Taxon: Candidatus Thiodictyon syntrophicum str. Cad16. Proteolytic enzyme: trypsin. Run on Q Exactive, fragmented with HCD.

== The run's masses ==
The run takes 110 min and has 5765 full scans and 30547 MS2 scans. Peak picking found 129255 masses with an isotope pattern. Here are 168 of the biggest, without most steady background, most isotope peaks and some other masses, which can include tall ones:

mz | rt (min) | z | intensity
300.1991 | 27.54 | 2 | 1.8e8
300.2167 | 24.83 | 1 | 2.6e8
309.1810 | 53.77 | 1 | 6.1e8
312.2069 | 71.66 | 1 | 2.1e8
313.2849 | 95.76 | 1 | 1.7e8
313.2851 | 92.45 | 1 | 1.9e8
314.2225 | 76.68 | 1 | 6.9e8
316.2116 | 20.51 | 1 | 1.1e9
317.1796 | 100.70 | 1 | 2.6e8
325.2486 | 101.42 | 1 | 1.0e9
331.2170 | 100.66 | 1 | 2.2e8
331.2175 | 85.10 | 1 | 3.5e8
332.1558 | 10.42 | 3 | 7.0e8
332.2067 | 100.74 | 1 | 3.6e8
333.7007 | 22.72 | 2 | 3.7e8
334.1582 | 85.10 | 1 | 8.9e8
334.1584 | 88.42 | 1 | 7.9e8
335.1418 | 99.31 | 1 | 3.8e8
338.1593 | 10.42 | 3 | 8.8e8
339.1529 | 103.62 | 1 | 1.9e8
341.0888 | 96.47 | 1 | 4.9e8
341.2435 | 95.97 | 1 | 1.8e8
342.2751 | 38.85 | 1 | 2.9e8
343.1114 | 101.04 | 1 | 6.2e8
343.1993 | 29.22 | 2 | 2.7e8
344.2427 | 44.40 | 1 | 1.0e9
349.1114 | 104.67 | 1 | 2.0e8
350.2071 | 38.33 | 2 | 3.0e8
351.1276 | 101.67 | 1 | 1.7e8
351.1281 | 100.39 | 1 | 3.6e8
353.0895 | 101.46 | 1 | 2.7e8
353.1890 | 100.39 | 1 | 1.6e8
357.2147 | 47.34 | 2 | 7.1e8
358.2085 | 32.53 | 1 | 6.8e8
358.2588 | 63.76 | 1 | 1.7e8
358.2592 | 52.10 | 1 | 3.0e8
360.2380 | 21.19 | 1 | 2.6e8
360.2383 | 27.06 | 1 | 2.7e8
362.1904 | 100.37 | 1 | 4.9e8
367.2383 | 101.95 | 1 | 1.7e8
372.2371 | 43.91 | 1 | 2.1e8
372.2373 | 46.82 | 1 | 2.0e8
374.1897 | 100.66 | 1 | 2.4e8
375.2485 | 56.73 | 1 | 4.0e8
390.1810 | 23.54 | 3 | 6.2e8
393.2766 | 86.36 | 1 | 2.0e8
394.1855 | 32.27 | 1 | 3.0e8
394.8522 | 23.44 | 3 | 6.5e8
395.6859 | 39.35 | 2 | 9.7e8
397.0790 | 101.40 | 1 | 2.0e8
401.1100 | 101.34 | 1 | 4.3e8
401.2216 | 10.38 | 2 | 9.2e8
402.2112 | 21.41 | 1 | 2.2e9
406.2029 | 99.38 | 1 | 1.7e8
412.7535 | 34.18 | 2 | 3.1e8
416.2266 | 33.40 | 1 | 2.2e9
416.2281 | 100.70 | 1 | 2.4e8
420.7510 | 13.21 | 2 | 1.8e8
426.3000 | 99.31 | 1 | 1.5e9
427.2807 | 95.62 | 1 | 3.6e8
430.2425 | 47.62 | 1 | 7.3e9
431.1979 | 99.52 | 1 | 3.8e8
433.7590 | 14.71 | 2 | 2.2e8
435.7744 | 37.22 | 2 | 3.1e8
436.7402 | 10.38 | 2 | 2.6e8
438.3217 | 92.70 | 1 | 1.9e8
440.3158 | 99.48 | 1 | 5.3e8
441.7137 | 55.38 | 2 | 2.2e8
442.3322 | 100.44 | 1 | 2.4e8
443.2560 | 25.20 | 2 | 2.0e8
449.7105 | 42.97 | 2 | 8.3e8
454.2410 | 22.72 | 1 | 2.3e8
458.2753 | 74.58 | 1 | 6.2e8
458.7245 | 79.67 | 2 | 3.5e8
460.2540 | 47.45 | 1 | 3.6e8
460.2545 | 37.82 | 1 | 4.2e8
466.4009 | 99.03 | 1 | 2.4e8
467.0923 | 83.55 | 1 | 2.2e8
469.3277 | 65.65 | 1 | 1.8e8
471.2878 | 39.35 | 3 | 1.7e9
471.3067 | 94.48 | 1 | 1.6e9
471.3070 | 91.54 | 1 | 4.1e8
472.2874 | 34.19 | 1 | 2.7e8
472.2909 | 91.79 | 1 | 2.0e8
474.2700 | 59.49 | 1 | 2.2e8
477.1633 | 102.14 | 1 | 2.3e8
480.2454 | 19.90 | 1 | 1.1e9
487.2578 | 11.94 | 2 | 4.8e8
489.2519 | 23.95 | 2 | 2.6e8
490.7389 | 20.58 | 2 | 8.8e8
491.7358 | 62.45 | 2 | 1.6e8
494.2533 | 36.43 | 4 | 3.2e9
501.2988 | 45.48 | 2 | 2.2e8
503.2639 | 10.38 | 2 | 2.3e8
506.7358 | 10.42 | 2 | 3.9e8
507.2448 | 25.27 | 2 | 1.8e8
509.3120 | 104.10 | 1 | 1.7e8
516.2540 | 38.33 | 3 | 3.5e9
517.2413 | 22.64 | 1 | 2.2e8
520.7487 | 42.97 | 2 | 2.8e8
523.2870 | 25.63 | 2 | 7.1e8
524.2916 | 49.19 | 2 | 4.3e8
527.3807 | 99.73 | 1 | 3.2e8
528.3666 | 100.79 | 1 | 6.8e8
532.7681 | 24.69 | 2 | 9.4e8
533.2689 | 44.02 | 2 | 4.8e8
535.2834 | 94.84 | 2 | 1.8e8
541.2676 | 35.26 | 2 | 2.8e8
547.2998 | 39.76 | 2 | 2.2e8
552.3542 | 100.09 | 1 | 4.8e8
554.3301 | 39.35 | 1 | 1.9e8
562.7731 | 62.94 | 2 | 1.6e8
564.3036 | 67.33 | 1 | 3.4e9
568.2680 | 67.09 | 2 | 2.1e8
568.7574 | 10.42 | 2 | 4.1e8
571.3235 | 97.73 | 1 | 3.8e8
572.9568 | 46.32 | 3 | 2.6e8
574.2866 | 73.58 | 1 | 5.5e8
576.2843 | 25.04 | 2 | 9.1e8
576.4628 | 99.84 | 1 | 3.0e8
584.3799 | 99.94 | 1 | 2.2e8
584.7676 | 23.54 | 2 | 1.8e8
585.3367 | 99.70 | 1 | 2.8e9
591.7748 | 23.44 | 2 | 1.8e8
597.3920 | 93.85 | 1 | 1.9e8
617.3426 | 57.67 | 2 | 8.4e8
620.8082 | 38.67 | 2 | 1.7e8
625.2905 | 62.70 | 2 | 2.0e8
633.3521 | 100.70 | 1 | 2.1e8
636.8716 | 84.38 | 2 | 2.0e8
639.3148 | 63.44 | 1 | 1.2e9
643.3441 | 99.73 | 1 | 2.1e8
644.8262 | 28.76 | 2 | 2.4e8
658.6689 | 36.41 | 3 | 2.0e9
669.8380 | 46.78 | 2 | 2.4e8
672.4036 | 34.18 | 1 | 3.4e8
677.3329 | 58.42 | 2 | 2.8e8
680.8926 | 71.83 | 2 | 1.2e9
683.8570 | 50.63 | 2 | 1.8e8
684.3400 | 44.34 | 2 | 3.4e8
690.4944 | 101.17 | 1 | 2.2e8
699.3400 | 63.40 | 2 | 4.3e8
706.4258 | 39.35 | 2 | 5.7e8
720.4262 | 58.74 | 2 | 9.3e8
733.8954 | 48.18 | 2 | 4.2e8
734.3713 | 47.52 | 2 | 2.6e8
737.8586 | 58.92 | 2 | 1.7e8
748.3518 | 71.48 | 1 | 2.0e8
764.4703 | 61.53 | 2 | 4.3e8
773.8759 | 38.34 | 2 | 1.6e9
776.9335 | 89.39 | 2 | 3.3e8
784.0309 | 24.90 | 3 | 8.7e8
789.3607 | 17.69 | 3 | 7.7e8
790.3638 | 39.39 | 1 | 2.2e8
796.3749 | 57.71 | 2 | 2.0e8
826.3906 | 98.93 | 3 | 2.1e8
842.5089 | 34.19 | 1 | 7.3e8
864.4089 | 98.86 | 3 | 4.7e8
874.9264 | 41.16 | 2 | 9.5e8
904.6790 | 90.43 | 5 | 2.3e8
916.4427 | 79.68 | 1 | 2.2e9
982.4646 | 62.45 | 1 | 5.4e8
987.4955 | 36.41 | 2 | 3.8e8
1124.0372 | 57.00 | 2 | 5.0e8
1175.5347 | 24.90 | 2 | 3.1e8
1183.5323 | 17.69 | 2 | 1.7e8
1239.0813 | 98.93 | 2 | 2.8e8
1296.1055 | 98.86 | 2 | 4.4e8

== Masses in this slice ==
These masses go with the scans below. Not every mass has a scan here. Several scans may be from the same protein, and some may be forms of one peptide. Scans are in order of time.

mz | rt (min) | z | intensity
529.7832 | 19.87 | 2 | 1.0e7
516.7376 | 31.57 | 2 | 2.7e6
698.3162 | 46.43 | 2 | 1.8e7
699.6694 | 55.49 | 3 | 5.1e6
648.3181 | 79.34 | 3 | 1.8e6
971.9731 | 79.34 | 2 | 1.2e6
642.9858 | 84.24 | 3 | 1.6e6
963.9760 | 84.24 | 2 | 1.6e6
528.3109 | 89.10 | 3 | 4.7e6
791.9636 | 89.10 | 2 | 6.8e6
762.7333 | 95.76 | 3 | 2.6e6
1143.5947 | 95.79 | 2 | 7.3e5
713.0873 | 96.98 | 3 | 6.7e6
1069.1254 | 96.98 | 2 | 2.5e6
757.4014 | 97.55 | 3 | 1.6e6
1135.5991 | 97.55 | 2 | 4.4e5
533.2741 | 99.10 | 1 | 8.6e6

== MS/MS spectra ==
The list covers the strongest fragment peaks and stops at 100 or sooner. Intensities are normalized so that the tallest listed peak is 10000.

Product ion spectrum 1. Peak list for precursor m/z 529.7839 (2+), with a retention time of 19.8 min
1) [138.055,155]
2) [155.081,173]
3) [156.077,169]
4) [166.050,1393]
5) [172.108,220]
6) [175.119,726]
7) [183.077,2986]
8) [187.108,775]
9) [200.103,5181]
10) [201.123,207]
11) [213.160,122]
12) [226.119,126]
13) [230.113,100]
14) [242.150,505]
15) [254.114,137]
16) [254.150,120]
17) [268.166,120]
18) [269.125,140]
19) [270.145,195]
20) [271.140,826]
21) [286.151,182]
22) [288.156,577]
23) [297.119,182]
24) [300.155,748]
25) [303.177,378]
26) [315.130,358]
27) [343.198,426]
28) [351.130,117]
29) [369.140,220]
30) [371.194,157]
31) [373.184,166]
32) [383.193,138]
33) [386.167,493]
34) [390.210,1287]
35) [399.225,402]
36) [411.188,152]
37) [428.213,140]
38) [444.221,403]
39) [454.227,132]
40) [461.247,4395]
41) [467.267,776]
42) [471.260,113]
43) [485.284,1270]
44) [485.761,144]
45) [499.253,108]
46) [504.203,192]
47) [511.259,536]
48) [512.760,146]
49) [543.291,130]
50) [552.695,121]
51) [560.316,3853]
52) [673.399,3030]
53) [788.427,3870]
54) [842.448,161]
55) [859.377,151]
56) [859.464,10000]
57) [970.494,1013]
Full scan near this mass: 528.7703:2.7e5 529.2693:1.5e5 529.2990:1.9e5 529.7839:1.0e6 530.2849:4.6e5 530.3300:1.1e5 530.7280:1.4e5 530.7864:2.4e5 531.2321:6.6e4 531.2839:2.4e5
Suggested sequence: AQADLVASQR [confident, 99%]
Matched peaks:
  172.108 a2+
  175.119 y1+
  183.077 b2-NH3+
  200.103 b2+
  213.160 LV internal
  254.114 b3-NH3+
  271.140 b3+
  286.151 y2-NH3+
  300.155 ADL internal
  303.177 y2+
  315.130 QAD internal
  369.140 b4-NH3+
  373.184 y3-NH3+
  386.167 b4+
  390.210 y3+
  399.225 ADLV internal
  428.213 QADL internal
  444.221 y4-NH3+
  461.247 y4+
  471.260 a5+
  499.253 b5+
  543.291 y5-NH3+
  560.316 y5+
  673.399 y6+
  788.427 y7+
  859.464 y8+
  970.494 y9-NH3+

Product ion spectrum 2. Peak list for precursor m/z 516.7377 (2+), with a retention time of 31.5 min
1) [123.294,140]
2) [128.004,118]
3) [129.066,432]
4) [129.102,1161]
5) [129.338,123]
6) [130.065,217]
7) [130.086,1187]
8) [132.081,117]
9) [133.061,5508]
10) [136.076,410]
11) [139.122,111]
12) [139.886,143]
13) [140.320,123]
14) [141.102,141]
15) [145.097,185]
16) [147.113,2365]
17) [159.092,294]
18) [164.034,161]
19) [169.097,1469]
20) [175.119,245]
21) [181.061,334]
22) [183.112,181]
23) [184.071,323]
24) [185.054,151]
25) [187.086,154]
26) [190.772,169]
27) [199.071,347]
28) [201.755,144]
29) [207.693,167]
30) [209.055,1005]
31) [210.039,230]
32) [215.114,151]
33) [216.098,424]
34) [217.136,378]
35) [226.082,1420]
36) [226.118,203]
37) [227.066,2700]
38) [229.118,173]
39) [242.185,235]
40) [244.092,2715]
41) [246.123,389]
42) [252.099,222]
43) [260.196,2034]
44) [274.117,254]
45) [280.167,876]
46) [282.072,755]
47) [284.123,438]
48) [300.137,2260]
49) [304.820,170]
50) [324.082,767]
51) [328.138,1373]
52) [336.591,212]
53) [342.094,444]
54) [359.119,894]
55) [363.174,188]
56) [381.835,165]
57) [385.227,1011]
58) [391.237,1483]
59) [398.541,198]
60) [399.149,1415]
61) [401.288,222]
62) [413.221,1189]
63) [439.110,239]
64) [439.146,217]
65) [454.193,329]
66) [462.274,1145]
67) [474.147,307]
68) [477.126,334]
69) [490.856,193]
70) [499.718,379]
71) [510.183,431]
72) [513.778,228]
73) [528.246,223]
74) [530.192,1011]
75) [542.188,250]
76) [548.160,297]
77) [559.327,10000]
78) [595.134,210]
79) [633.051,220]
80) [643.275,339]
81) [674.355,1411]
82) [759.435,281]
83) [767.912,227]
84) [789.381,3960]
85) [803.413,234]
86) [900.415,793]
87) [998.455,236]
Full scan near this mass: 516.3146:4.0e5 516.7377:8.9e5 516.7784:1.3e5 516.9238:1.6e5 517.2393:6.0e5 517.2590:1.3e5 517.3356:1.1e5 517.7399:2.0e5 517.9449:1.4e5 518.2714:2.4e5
Suggested sequence: DQDDPAMIK [confident, 99%]
Matched peaks:
  129.102 y1-H2O+
  130.086 y1-NH3+
  141.102 PA-CO internal
  147.113 y1+
  169.097 PA internal
  216.098 a2+
  226.082 b2-H2O+
  227.066 b2-NH3+
  242.185 y2-H2O+
  244.092 b2+
  260.196 y2+
  280.167 y5++
  284.123 DPA internal
  300.137 PAM internal
  342.094 b3-NH3+
  359.119 b3+
  391.237 y3+
  399.149 DDPA internal
  413.221 PAMI internal
  462.274 y4+
  474.147 b4+
  559.327 y5+
  674.355 y6+
  789.381 y7+
  900.415 y8-NH3+

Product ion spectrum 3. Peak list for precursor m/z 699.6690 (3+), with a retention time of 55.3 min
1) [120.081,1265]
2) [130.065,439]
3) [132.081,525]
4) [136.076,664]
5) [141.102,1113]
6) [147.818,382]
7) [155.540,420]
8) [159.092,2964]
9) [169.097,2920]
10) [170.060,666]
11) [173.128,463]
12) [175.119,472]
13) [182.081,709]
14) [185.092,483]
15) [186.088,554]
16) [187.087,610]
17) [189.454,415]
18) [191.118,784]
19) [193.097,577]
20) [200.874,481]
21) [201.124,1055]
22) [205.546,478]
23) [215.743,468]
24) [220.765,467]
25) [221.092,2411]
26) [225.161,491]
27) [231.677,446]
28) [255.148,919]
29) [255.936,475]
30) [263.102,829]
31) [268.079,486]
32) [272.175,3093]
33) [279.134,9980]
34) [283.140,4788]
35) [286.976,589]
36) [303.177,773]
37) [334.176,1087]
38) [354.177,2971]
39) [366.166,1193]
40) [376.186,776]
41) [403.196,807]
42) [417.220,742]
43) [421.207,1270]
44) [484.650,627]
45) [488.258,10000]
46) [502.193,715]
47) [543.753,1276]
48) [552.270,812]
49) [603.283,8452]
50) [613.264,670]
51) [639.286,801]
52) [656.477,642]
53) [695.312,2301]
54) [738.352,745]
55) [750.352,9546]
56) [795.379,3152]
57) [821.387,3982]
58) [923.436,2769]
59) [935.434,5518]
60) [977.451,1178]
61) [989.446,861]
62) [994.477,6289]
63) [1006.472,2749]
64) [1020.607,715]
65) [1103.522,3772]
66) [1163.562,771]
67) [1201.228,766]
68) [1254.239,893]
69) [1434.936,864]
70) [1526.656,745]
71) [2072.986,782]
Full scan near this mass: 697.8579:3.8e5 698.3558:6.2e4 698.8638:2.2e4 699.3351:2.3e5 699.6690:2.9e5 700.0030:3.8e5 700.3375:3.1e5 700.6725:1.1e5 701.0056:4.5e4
Suggested sequence: WLSDHGVQAPANAFDANAGR [confident, 99%]
Matched peaks:
  120.081 Imm-F
  141.102 AP-CO internal
  159.092 Imm-W
  169.097 AP internal
  173.128 LS-CO internal
  175.119 y1+
  186.088 AN internal
  201.124 LS internal
  263.102 FD internal
  272.175 a2+
  283.140 PAN internal
  303.177 y3+
  354.177 APAN internal
  417.220 y4+
  488.258 y5+
  543.753 y11-NH3++
  552.270 y11++
  603.283 y6+
  639.286 b5+
  750.352 y7+
  795.379 b7+
  821.387 y8+
  923.436 b8+
  935.434 y9+
  977.451 b9-NH3+
  989.446 y10-NH3+
  994.477 b9+
  1006.472 y10+
  1103.522 y11+

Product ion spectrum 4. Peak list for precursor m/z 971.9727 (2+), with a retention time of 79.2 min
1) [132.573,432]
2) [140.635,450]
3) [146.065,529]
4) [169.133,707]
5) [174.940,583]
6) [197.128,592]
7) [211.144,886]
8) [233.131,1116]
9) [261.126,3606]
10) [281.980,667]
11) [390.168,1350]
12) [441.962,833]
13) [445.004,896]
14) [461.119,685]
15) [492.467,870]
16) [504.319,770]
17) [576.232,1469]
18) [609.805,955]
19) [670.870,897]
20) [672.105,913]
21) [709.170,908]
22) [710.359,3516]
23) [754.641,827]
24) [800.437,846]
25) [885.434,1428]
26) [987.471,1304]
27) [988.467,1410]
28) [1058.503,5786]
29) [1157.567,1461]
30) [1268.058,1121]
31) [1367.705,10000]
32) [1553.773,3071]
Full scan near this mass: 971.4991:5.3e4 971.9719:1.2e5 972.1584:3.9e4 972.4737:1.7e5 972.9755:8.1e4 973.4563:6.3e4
Suggested sequence: M[+15.9949]LEADPLVANYPYQFR [probable, 90%]
Matched peaks:
  197.128 b2-CH4SO+
  211.144 PL internal
  233.131 a2+
  261.126 b2+
  390.168 b3+
  576.232 b5+
  710.359 y5+
  885.434 b8+
  987.471 y7+
  988.467 y7+ isotope
  1058.503 y8+
  1157.567 y9+
  1367.705 y11+
  1553.773 y13+

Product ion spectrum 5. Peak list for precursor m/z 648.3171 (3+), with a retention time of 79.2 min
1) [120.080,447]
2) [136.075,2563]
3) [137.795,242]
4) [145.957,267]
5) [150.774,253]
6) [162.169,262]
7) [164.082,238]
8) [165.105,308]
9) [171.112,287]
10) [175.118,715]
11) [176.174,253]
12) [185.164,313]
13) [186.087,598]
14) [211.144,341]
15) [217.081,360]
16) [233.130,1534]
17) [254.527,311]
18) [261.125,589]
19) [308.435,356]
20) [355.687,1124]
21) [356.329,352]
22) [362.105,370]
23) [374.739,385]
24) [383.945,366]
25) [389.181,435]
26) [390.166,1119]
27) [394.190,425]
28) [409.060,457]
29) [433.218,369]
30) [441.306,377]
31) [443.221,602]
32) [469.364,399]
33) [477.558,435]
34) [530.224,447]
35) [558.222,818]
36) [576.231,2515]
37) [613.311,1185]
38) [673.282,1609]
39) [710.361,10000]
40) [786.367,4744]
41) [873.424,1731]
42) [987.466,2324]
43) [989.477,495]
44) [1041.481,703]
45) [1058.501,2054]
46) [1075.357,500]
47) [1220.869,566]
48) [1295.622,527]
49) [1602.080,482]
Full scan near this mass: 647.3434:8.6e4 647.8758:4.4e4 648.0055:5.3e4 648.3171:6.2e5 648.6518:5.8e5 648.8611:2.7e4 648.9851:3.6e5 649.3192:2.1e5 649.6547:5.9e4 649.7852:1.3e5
Same neutral mass as scan 4, at another charge and at about the same time. Recurring here: scan 4's b2+, b3+, b5+, y5+, y7+ and y8+.
Suggested sequence: M[+15.9949]LEADPLVANYPYQFR [confident, 99%]
Matched peaks:
  120.080 Imm-F
  136.075 Imm-Y
  171.112 VA internal
  175.118 y1+
  186.087 AN internal
  211.144 PL internal
  233.130 a2+
  261.125 b2+
  355.687 y5++
  389.181 PYQ internal
  390.166 b3+
  433.218 y3-NH3+
  558.222 b5-H2O+
  576.231 b5+
  613.311 y4+
  673.282 b6+
  710.361 y5+
  786.367 b7+
  873.424 y6+
  987.466 y7+
  1041.481 y8-NH3+
  1058.501 y8+

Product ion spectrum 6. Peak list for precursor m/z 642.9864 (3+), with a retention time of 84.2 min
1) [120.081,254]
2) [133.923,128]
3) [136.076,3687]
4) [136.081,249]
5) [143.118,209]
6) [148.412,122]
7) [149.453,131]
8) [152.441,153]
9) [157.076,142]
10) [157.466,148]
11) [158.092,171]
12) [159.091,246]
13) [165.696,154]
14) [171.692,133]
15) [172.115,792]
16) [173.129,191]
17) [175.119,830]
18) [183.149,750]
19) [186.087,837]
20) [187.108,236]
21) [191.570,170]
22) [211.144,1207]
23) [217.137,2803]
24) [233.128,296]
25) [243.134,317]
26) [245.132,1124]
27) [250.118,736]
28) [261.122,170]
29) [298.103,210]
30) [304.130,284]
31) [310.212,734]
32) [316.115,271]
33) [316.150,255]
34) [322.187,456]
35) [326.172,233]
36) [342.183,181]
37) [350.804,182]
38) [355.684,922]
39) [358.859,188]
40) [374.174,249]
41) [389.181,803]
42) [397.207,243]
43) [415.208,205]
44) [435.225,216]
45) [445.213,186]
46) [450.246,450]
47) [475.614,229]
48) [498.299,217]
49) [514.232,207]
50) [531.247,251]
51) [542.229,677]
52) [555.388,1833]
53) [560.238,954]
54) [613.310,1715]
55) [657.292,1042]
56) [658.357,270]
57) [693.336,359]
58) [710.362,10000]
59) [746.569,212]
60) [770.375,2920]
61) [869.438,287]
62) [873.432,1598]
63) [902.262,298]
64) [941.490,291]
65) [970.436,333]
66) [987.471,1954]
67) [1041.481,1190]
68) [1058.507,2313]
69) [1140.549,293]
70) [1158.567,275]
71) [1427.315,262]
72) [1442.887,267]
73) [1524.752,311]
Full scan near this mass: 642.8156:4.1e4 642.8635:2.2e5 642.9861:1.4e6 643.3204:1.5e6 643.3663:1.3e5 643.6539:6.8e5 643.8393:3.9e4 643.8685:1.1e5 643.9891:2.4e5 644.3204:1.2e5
Relative to scan 5, this peptide measures about 15.99 Da lighter. The peaks in common include scan 5's y1+, y4+, y5+, y5++, y6+, y7+ and y8+. Shifted by that mass: that scan's b2+ to 245.132, b3+ to 374.174, b5+ to 560.238, b6+ to 657.292, b7+ to 770.375.
Suggested sequence: MLEADPLVANYPYQFR [confident, 99%]
Matched peaks:
  120.081 Imm-F
  136.076 Imm-Y
  158.092 y1-NH3+
  175.119 y1+
  183.149 PL-CO internal
  186.087 AN internal
  211.144 PL internal
  217.137 a2+
  233.128 YP-CO internal
  243.134 LE internal
  245.132 b2+
  261.122 YP internal
  298.103 EAD-H2O internal
  310.212 PLV internal
  316.115 EAD internal
  322.187 y2+
  326.172 DPL internal
  355.684 y5++
  374.174 b3+
  389.181 PYQ internal
  397.207 ADPL internal
  445.213 b4+
  450.246 y3+
  542.229 b5-H2O+
  560.238 b5+
  613.310 y4+
  657.292 b6+
  658.357 PLVANY internal
  693.336 y5-NH3+
  710.362 y5+
  770.375 b7+
  869.438 b8+
  873.432 y6+
  970.436 y7-NH3+
  987.471 y7+
  1041.481 y8-NH3+
  1058.507 y8+
  1140.549 y9-NH3+

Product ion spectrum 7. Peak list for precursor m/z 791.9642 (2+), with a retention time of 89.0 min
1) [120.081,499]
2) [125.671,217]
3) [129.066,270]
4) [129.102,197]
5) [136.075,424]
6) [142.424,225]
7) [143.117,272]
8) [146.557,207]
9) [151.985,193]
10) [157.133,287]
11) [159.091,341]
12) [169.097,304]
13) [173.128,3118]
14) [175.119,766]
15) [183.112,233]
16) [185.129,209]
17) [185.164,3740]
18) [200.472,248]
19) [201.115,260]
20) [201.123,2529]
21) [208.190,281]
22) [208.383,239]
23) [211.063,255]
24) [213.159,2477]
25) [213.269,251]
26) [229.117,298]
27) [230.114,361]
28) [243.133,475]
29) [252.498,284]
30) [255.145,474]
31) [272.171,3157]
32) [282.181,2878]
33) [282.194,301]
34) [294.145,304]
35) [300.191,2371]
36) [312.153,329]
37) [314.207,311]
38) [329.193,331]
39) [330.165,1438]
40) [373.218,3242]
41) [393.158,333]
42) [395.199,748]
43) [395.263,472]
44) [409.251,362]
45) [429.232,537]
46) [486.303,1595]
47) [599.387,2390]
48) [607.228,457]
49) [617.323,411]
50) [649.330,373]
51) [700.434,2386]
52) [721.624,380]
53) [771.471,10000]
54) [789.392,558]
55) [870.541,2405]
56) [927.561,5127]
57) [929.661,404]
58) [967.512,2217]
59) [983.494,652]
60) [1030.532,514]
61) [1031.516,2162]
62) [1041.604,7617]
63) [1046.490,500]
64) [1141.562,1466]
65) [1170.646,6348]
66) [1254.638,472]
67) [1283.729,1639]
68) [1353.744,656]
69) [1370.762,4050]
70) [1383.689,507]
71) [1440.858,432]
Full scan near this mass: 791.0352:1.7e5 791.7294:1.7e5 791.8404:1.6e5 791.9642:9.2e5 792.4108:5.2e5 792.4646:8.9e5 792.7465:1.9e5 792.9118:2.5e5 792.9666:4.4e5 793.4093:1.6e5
Suggested sequence: VLSLENGVATLLTPR [confident, 99%]
Matched peaks:
  175.119 y1+
  185.164 a2+
  213.159 b2+
  243.133 LE internal
  255.145 y2-NH3+
  272.171 y2+
  282.181 b3-H2O+
  300.191 b3+
  314.207 LSL internal
  373.218 y3+
  395.263 b4-H2O+
  486.303 y4+
  599.387 y5+
  700.434 y6+
  771.471 y7+
  870.541 y8+
  927.561 y9+
  967.512 b10-NH3+
  1041.604 y10+
  1170.646 y11+
  1283.729 y12+
  1353.744 y13-NH3+
  1370.762 y13+
Likely also present: TVELSADTLFAFNR (2+), giving b2+ 201.123, b3+ 330.165, y8+ 983.494, y10+ 1141.562, y11+ 1254.638, y12+ 1383.689

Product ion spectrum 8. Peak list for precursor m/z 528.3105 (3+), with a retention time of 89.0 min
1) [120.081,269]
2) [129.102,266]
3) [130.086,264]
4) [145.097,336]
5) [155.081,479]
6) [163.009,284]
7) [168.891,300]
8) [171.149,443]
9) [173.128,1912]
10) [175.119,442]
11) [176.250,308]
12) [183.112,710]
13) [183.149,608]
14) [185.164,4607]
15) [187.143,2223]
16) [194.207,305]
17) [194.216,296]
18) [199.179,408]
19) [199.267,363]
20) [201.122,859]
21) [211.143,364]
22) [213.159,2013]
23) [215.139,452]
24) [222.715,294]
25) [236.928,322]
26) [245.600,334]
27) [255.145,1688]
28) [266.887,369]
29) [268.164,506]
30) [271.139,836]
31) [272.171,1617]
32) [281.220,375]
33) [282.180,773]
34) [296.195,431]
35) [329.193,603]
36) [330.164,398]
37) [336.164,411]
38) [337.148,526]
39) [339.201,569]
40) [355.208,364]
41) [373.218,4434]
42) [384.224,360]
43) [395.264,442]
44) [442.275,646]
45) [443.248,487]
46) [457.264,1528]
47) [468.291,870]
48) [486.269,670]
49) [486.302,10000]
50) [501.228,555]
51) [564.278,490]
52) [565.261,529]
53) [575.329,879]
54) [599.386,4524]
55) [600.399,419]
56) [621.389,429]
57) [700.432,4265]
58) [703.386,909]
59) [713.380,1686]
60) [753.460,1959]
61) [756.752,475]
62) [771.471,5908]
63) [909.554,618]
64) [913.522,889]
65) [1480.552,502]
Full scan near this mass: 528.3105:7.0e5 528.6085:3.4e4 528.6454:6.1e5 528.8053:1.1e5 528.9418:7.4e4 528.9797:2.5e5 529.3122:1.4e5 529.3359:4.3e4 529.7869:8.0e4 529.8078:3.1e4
Same neutral mass as scan 7, at another charge and at about the same time. Recurring here: that scan's b2+, y1+, y2+, y3+, y4+, y5+, y6+ and y7+.
Suggested sequence: VLSLENGVATLLTPR [confident, 99%]
Matched peaks:
  173.128 LS-CO internal
  175.119 y1+
  183.112 LS-H2O internal
  185.164 a2+
  187.143 TL-CO internal
  201.122 LS internal
  213.159 b2+
  215.139 TL internal
  255.145 y2-NH3+
  271.139 NGV internal
  272.171 y2+
  282.180 b3-H2O+
  330.164 SLE internal
  355.208 y3-H2O+
  373.218 y3+
  395.264 b4-H2O+
  443.248 LSLE internal
  468.291 y4-H2O+
  486.302 y4+
  599.386 y5+
  700.432 y6+
  713.380 b7+
  753.460 y7-H2O+
  771.471 y7+
  909.554 y9-H2O+

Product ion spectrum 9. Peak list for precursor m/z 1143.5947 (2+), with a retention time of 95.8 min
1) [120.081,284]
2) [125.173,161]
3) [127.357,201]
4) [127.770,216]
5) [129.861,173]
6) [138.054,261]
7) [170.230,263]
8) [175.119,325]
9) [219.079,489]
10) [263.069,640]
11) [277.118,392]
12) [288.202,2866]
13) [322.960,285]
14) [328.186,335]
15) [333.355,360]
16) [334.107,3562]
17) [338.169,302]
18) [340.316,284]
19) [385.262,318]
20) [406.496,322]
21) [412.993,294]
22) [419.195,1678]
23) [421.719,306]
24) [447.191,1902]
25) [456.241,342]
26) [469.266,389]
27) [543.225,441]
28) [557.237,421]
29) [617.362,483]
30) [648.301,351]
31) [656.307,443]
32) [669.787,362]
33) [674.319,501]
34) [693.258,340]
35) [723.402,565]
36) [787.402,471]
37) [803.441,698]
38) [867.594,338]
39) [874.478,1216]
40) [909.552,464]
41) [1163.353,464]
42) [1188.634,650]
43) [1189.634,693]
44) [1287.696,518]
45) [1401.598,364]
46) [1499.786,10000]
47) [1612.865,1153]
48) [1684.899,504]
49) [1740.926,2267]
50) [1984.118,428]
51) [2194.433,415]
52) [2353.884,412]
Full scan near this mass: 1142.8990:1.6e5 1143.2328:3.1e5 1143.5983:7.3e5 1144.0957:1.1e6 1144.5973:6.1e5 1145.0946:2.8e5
Suggested sequence: AM[+15.9949]DLVGALPDVQSVAWTLDLR [confident, 99%]
Matched peaks:
  175.119 y1+
  219.079 b2+
  263.069 M[+15.9949]D internal
  288.202 y2+
  328.186 DLV internal
  334.107 b3+
  419.195 a4+
  447.191 b4+
  617.362 y5+
  656.307 b7-H2O+
  674.319 b7+
  723.402 b8-CH4SO+
  787.402 b8+
  803.441 y6+
  874.478 y7+
  1188.634 y10+
  1189.634 y10+ isotope
  1287.696 y11+
  1499.786 y13+
  1612.865 y14+
  1740.926 y16+

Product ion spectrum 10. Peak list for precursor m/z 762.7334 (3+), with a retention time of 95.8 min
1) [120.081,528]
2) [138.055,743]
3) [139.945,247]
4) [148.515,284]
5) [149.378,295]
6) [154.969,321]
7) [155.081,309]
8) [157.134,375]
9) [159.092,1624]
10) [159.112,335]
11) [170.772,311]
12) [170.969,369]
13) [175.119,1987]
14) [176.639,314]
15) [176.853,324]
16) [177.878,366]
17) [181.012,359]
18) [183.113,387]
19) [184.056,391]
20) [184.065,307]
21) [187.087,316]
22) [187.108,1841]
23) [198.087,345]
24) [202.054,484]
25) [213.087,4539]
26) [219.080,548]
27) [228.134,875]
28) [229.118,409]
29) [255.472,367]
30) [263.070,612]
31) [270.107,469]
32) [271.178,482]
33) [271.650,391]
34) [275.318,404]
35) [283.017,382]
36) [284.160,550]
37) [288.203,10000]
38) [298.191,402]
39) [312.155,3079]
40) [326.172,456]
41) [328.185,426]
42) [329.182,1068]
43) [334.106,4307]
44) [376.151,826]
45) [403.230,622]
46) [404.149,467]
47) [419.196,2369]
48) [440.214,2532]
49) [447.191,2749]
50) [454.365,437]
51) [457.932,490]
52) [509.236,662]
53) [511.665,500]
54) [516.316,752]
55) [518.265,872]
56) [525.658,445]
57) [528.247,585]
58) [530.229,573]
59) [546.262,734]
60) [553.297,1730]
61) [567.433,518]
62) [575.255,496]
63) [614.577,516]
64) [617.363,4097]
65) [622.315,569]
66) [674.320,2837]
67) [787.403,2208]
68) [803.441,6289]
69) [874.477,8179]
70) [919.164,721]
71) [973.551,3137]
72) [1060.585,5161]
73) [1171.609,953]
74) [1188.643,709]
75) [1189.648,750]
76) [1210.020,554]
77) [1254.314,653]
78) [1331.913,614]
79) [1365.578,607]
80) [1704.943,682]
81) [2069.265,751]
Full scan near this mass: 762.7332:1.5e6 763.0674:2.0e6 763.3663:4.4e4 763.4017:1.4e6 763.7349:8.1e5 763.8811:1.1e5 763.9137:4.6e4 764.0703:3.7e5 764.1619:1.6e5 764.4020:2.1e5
The same neutral mass as scan 9, at another charge and at about the same time. Recurring here: that scan's b7+, b8+, y1+, y2+, y5+, y6+, y7+ and y10+.
Suggested sequence: AM[+15.9949]DLVGALPDVQSVAWTLDLR [confident, 99%]
Matched peaks:
  155.081 b2-CH4SO+
  159.092 Imm-W
  159.112 SV-CO internal
  175.119 y1+
  187.108 SV internal
  213.087 PD internal
  219.080 b2+
  228.134 VQ internal
  229.118 DL internal
  263.070 M[+15.9949]D internal
  270.107 b3-CH4SO+
  271.178 y2-NH3+
  288.203 y2+
  312.155 PDV internal
  326.172 LPD internal
  328.185 DLV internal
  334.106 b3+
  376.151 M[+15.9949]DL internal
  403.230 y3+
  419.196 a4+
  440.214 PDVQ internal
  447.191 b4+
  516.316 y4+
  518.265 a5+
  528.247 b5-H2O+
  546.262 b5+
  617.363 y5+
  674.320 b7+
  787.403 b8+
  803.441 y6+
  874.477 y7+
  973.551 y8+
  1060.585 y9+
  1171.609 y10-NH3+
  1188.643 y10+
  1189.648 y10+ isotope

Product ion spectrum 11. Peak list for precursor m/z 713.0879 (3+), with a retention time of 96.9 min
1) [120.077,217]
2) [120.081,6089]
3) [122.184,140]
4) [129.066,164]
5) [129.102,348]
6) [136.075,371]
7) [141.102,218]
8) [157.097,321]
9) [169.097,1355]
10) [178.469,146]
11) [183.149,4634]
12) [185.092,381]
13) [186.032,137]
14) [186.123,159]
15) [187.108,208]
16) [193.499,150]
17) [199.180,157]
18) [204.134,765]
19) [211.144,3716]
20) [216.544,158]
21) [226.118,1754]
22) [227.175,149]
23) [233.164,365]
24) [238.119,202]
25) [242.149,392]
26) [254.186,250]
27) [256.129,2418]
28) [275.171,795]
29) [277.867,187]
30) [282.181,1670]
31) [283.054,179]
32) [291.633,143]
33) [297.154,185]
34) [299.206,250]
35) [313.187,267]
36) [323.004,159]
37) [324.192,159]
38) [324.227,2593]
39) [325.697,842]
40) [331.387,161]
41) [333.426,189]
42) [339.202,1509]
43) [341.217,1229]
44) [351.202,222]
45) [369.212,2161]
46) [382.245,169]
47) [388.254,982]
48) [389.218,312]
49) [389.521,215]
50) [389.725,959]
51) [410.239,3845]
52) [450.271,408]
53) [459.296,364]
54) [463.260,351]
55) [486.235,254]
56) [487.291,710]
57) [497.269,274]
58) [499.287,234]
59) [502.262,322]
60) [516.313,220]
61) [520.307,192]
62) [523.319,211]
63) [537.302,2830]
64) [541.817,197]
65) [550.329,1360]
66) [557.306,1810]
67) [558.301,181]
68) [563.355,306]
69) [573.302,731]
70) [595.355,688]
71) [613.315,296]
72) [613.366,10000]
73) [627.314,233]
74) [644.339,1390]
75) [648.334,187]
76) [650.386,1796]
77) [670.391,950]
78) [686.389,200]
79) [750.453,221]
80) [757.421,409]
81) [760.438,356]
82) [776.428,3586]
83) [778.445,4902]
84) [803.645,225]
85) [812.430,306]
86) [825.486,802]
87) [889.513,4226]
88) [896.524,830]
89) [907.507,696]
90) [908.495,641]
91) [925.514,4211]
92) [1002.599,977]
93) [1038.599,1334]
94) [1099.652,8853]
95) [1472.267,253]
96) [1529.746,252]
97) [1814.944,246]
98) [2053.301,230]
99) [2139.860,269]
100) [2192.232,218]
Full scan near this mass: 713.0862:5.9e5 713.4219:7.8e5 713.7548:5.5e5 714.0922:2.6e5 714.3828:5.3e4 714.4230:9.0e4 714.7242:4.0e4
Suggested sequence: SPALPAIQFIPILYPQLAGK [confident, 99%]
Matched peaks:
  120.081 Imm-F
  129.066 AG internal
  129.102 y1-H2O+
  136.075 Imm-Y
  141.102 PA-CO internal
  157.097 a2+
  169.097 PA internal
  183.149 LP-CO internal
  185.092 b2+
  186.123 y2-H2O+
  187.108 y2-NH3+
  199.180 IL-CO internal
  204.134 y2+
  211.144 LP internal
  226.118 PQ internal
  227.175 IL internal
  238.119 b3-H2O+
  242.149 IQ internal
  256.129 b3+
  275.171 y3+
  282.181 PAL internal
  313.187 AIQ internal
  324.227 IPI internal
  339.202 PQL internal
  341.217 a4+
  351.202 b4-H2O+
  369.212 b4+
  388.254 y4+
  389.218 IQF internal
  410.239 PAIQ internal
  450.271 PALPA internal
  487.291 PILY internal
  499.287 y5-NH3+
  502.262 LYPQ internal
  516.313 y5+
  537.302 b6+
  541.817 y10-NH3++
  550.329 y10++
  557.306 PAIQF internal
  563.355 PALPAI internal
  613.366 y6+
  650.386 b7+
  670.391 PAIQFI internal
  750.453 a8+
  760.438 b8-H2O+
  776.428 y7+
  778.445 b8+
  889.513 y8+
  907.507 b9-H2O+
  908.495 b9-NH3+
  925.514 b9+
  1002.599 y9+
  1038.599 b10+
  1099.652 y10+

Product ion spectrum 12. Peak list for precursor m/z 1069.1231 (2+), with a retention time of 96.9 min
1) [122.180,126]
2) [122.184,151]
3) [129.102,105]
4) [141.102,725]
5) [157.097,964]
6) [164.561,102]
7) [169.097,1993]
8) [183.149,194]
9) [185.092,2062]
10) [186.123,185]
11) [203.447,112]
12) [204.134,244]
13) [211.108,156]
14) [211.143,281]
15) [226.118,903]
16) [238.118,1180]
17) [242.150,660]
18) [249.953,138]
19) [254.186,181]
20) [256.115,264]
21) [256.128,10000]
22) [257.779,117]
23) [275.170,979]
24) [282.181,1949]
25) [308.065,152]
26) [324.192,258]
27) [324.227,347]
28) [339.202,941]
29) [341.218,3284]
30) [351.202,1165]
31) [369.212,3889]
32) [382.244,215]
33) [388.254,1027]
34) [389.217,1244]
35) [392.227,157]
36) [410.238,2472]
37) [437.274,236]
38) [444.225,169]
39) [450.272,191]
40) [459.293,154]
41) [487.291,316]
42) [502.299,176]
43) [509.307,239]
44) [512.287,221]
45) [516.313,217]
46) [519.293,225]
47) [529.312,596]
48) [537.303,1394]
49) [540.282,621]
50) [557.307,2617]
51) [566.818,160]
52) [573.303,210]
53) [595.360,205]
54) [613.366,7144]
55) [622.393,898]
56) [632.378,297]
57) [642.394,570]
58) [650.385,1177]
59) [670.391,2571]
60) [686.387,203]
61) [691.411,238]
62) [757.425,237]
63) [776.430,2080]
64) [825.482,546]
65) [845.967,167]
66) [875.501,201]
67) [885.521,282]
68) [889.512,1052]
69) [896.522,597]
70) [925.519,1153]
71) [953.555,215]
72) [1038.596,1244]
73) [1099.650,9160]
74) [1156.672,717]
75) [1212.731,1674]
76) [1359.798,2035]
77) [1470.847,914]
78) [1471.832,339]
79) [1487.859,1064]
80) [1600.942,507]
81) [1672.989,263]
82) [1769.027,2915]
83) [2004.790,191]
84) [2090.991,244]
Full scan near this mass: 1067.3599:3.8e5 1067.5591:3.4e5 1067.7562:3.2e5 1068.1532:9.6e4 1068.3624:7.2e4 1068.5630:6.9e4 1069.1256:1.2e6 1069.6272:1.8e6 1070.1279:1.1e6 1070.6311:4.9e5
The same neutral mass as scan 11, at another charge and at about the same time. Recurring here: that scan's y2+, y3+, y4+, y5+, y6+, y7+, y8+ and y10+.
Suggested sequence: SPALPAIQFIPILYPQLAGK [confident, 99%]
Matched peaks:
  129.102 y1-H2O+
  141.102 PA-CO internal
  157.097 a2+
  169.097 PA internal
  183.149 LP-CO internal
  185.092 b2+
  186.123 y2-H2O+
  204.134 y2+
  211.143 LP internal
  226.118 PQ internal
  238.118 b3-H2O+
  242.150 IQ internal
  256.128 b3+
  275.170 y3+
  282.181 PAL internal
  324.227 IPI internal
  339.202 PQL internal
  341.218 a4+
  351.202 b4-H2O+
  369.212 b4+
  388.254 y4+
  389.217 IQF internal
  410.238 PAIQ internal
  450.272 PALPA internal
  487.291 PILY internal
  502.299 IQFI internal
  509.307 a6+
  516.313 y5+
  519.293 b6-H2O+
  537.303 b6+
  557.307 PAIQF internal
  613.366 y6+
  622.393 a7+
  632.378 b7-H2O+
  650.385 b7+
  670.391 PAIQFI internal
  776.430 y7+
  889.512 y8+
  925.519 b9+
  1038.596 b10+
  1099.650 y10+
  1212.731 y11+
  1359.798 y12+
  1487.859 y13+
  1600.942 y14+
  1769.027 y16+

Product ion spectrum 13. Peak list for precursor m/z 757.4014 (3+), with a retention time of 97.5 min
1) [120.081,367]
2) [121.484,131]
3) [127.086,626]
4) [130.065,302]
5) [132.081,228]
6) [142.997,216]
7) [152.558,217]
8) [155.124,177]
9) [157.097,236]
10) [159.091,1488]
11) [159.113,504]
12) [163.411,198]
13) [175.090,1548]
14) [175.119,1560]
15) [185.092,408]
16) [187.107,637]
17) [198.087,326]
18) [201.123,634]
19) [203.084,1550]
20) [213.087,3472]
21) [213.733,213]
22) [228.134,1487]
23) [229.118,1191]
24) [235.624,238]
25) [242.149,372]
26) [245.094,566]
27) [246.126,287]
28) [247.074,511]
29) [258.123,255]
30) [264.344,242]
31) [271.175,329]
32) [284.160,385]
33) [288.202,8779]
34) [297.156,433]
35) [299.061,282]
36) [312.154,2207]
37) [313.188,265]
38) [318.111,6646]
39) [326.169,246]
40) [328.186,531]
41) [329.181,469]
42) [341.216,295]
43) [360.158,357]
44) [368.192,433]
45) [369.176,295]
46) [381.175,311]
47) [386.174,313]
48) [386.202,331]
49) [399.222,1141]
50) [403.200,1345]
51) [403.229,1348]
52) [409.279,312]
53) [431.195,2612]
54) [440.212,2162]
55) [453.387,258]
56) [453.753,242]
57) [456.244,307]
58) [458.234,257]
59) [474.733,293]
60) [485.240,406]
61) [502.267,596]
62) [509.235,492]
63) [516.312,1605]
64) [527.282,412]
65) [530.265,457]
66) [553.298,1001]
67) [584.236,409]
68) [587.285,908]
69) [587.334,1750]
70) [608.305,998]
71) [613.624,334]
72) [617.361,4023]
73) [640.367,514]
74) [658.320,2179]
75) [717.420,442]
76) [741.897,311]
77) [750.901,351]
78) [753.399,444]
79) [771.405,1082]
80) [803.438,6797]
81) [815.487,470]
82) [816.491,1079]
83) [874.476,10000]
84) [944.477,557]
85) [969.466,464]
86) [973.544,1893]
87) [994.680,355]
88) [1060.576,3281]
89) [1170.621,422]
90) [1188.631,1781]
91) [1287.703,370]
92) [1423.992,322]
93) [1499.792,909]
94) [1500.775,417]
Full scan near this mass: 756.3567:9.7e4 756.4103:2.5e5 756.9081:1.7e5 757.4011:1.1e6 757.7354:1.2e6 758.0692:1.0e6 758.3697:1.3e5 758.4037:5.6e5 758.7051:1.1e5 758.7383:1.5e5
Against scan 9, the neutral mass is about 15.99 Da lighter. Recurring here: that scan's y1+, y2+, y5+, y6+, y7+, y10+, y11+ and y13+. Moved by the same mass: scan 9's b2+ to 203.084, b3+ to 318.111, b4+ to 431.195, b7+ to 658.320, b8+ to 771.405.
Suggested sequence: AMDLVGALPDVQSVAWTLDLR [confident, 99%]
Matched peaks:
  157.097 VG internal
  159.091 Imm-W
  159.113 SV-CO internal
  175.090 a2+
  175.119 y1+
  185.092 PD-CO internal
  187.107 SV internal
  201.123 DL-CO internal
  203.084 b2+
  213.087 PD internal
  228.134 VQ internal
  229.118 DL internal
  242.149 GAL internal
  247.074 MD internal
  258.123 AW internal
  271.175 y2-NH3+
  288.202 y2+
  312.154 PDV internal
  318.111 b3+
  326.169 LPD internal
  328.186 DLV internal
  341.216 LVGA internal
  360.158 MDL internal
  386.202 y3-NH3+
  403.200 a4+
  403.229 y3+
  431.195 b4+
  440.212 PDVQ internal
  502.267 a5+
  516.312 y4+
  530.265 b5+
  587.285 b6+
  617.361 y5+
  658.320 b7+
  753.399 b8-H2O+
  771.405 b8+
  803.438 y6+
  874.476 y7+
  973.544 y8+
  1060.576 y9+
  1170.621 y10-H2O+
  1188.631 y10+
  1287.703 y11+
  1499.792 y13+

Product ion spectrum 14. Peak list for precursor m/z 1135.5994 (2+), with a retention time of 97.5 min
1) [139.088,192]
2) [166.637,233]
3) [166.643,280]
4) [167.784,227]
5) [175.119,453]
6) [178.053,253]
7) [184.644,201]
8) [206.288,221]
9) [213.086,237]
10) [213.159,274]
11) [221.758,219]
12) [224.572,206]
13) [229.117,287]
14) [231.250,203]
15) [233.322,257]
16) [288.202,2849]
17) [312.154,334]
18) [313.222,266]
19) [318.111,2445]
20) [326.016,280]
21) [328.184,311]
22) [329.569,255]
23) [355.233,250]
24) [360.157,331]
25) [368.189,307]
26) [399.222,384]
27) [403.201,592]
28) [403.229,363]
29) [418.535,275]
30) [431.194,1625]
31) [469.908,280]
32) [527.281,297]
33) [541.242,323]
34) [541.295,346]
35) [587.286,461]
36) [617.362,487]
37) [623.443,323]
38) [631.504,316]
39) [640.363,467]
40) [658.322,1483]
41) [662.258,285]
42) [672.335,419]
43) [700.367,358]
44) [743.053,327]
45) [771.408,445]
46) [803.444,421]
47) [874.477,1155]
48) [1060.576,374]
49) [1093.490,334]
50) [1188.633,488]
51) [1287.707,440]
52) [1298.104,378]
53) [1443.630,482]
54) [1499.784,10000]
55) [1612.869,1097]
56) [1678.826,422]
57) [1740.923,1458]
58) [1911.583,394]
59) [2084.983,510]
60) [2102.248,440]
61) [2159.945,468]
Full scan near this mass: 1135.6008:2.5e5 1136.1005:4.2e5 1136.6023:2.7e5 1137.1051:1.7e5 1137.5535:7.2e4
The same neutral mass as scan 13, in a different charge state and at about the same time. Recurring here: scan 13's y3+, y5+, y6+, y7+, y9+, y10+, y11+ and y13+.
Suggested sequence: AMDLVGALPDVQSVAWTLDLR [confident, 99%]
Matched peaks:
  175.119 y1+
  213.086 PD internal
  213.159 LV internal
  229.117 DL internal
  288.202 y2+
  312.154 PDV internal
  318.111 b3+
  328.184 DLV internal
  360.157 MDL internal
  403.201 a4+
  403.229 y3+
  431.194 b4+
  587.286 b6+
  617.362 y5+
  658.322 b7+
  771.408 b8+
  803.444 y6+
  874.477 y7+
  1060.576 y9+
  1188.633 y10+
  1287.707 y11+
  1499.784 y13+
  1612.869 y14+
  1740.923 y16+

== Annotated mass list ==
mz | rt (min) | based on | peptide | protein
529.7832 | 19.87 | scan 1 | AQADLVASQR | Uncharacterized protein (A0A2K8UGP5)
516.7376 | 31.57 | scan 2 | DQDDPAMIK | Uncharacterized protein (A0A2K8UGP5)
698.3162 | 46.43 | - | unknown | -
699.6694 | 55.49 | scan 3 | WLSDHGVQAPANAFDANAGR | Uncharacterized protein (A0A2K8UGP5)
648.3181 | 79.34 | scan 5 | M[+15.9949]LEADPLVANYPYQFR | Uncharacterized protein (A0A2K8UGP5)
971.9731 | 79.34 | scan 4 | M[+15.9949]LEADPLVANYPYQFR | Uncharacterized protein (A0A2K8UGP5)
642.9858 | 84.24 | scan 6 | MLEADPLVANYPYQFR | Uncharacterized protein (A0A2K8UGP5)
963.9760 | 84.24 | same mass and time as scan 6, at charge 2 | MLEADPLVANYPYQFR | Uncharacterized protein (A0A2K8UGP5)
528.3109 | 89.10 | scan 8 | VLSLENGVATLLTPR | Uncharacterized protein (A0A2K8UGP5)
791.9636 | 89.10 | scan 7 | VLSLENGVATLLTPR | Uncharacterized protein (A0A2K8UGP5)
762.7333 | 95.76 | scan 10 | AM[+15.9949]DLVGALPDVQSVAWTLDLR | Uncharacterized protein (A0A2K8UGP5)
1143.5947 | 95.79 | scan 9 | AM[+15.9949]DLVGALPDVQSVAWTLDLR | Uncharacterized protein (A0A2K8UGP5)
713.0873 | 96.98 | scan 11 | SPALPAIQFIPILYPQLAGK | Uncharacterized protein (A0A2K8UGP5)
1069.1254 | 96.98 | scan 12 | SPALPAIQFIPILYPQLAGK | Uncharacterized protein (A0A2K8UGP5)
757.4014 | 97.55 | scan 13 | AMDLVGALPDVQSVAWTLDLR | Uncharacterized protein (A0A2K8UGP5)
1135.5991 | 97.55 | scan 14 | AMDLVGALPDVQSVAWTLDLR | Uncharacterized protein (A0A2K8UGP5)
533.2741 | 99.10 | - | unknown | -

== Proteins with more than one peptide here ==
- Scans 1, 2, 3, 4, 5, 6, 7, 8, 9, 10, 11, 12, 13 and 14: 7 peptides of Uncharacterized protein (THSYN_12990, A0A2K8UGP5, Candidatus Thiodictyon). These scans cover residues 17-86 and 88-128 of its 128 residues.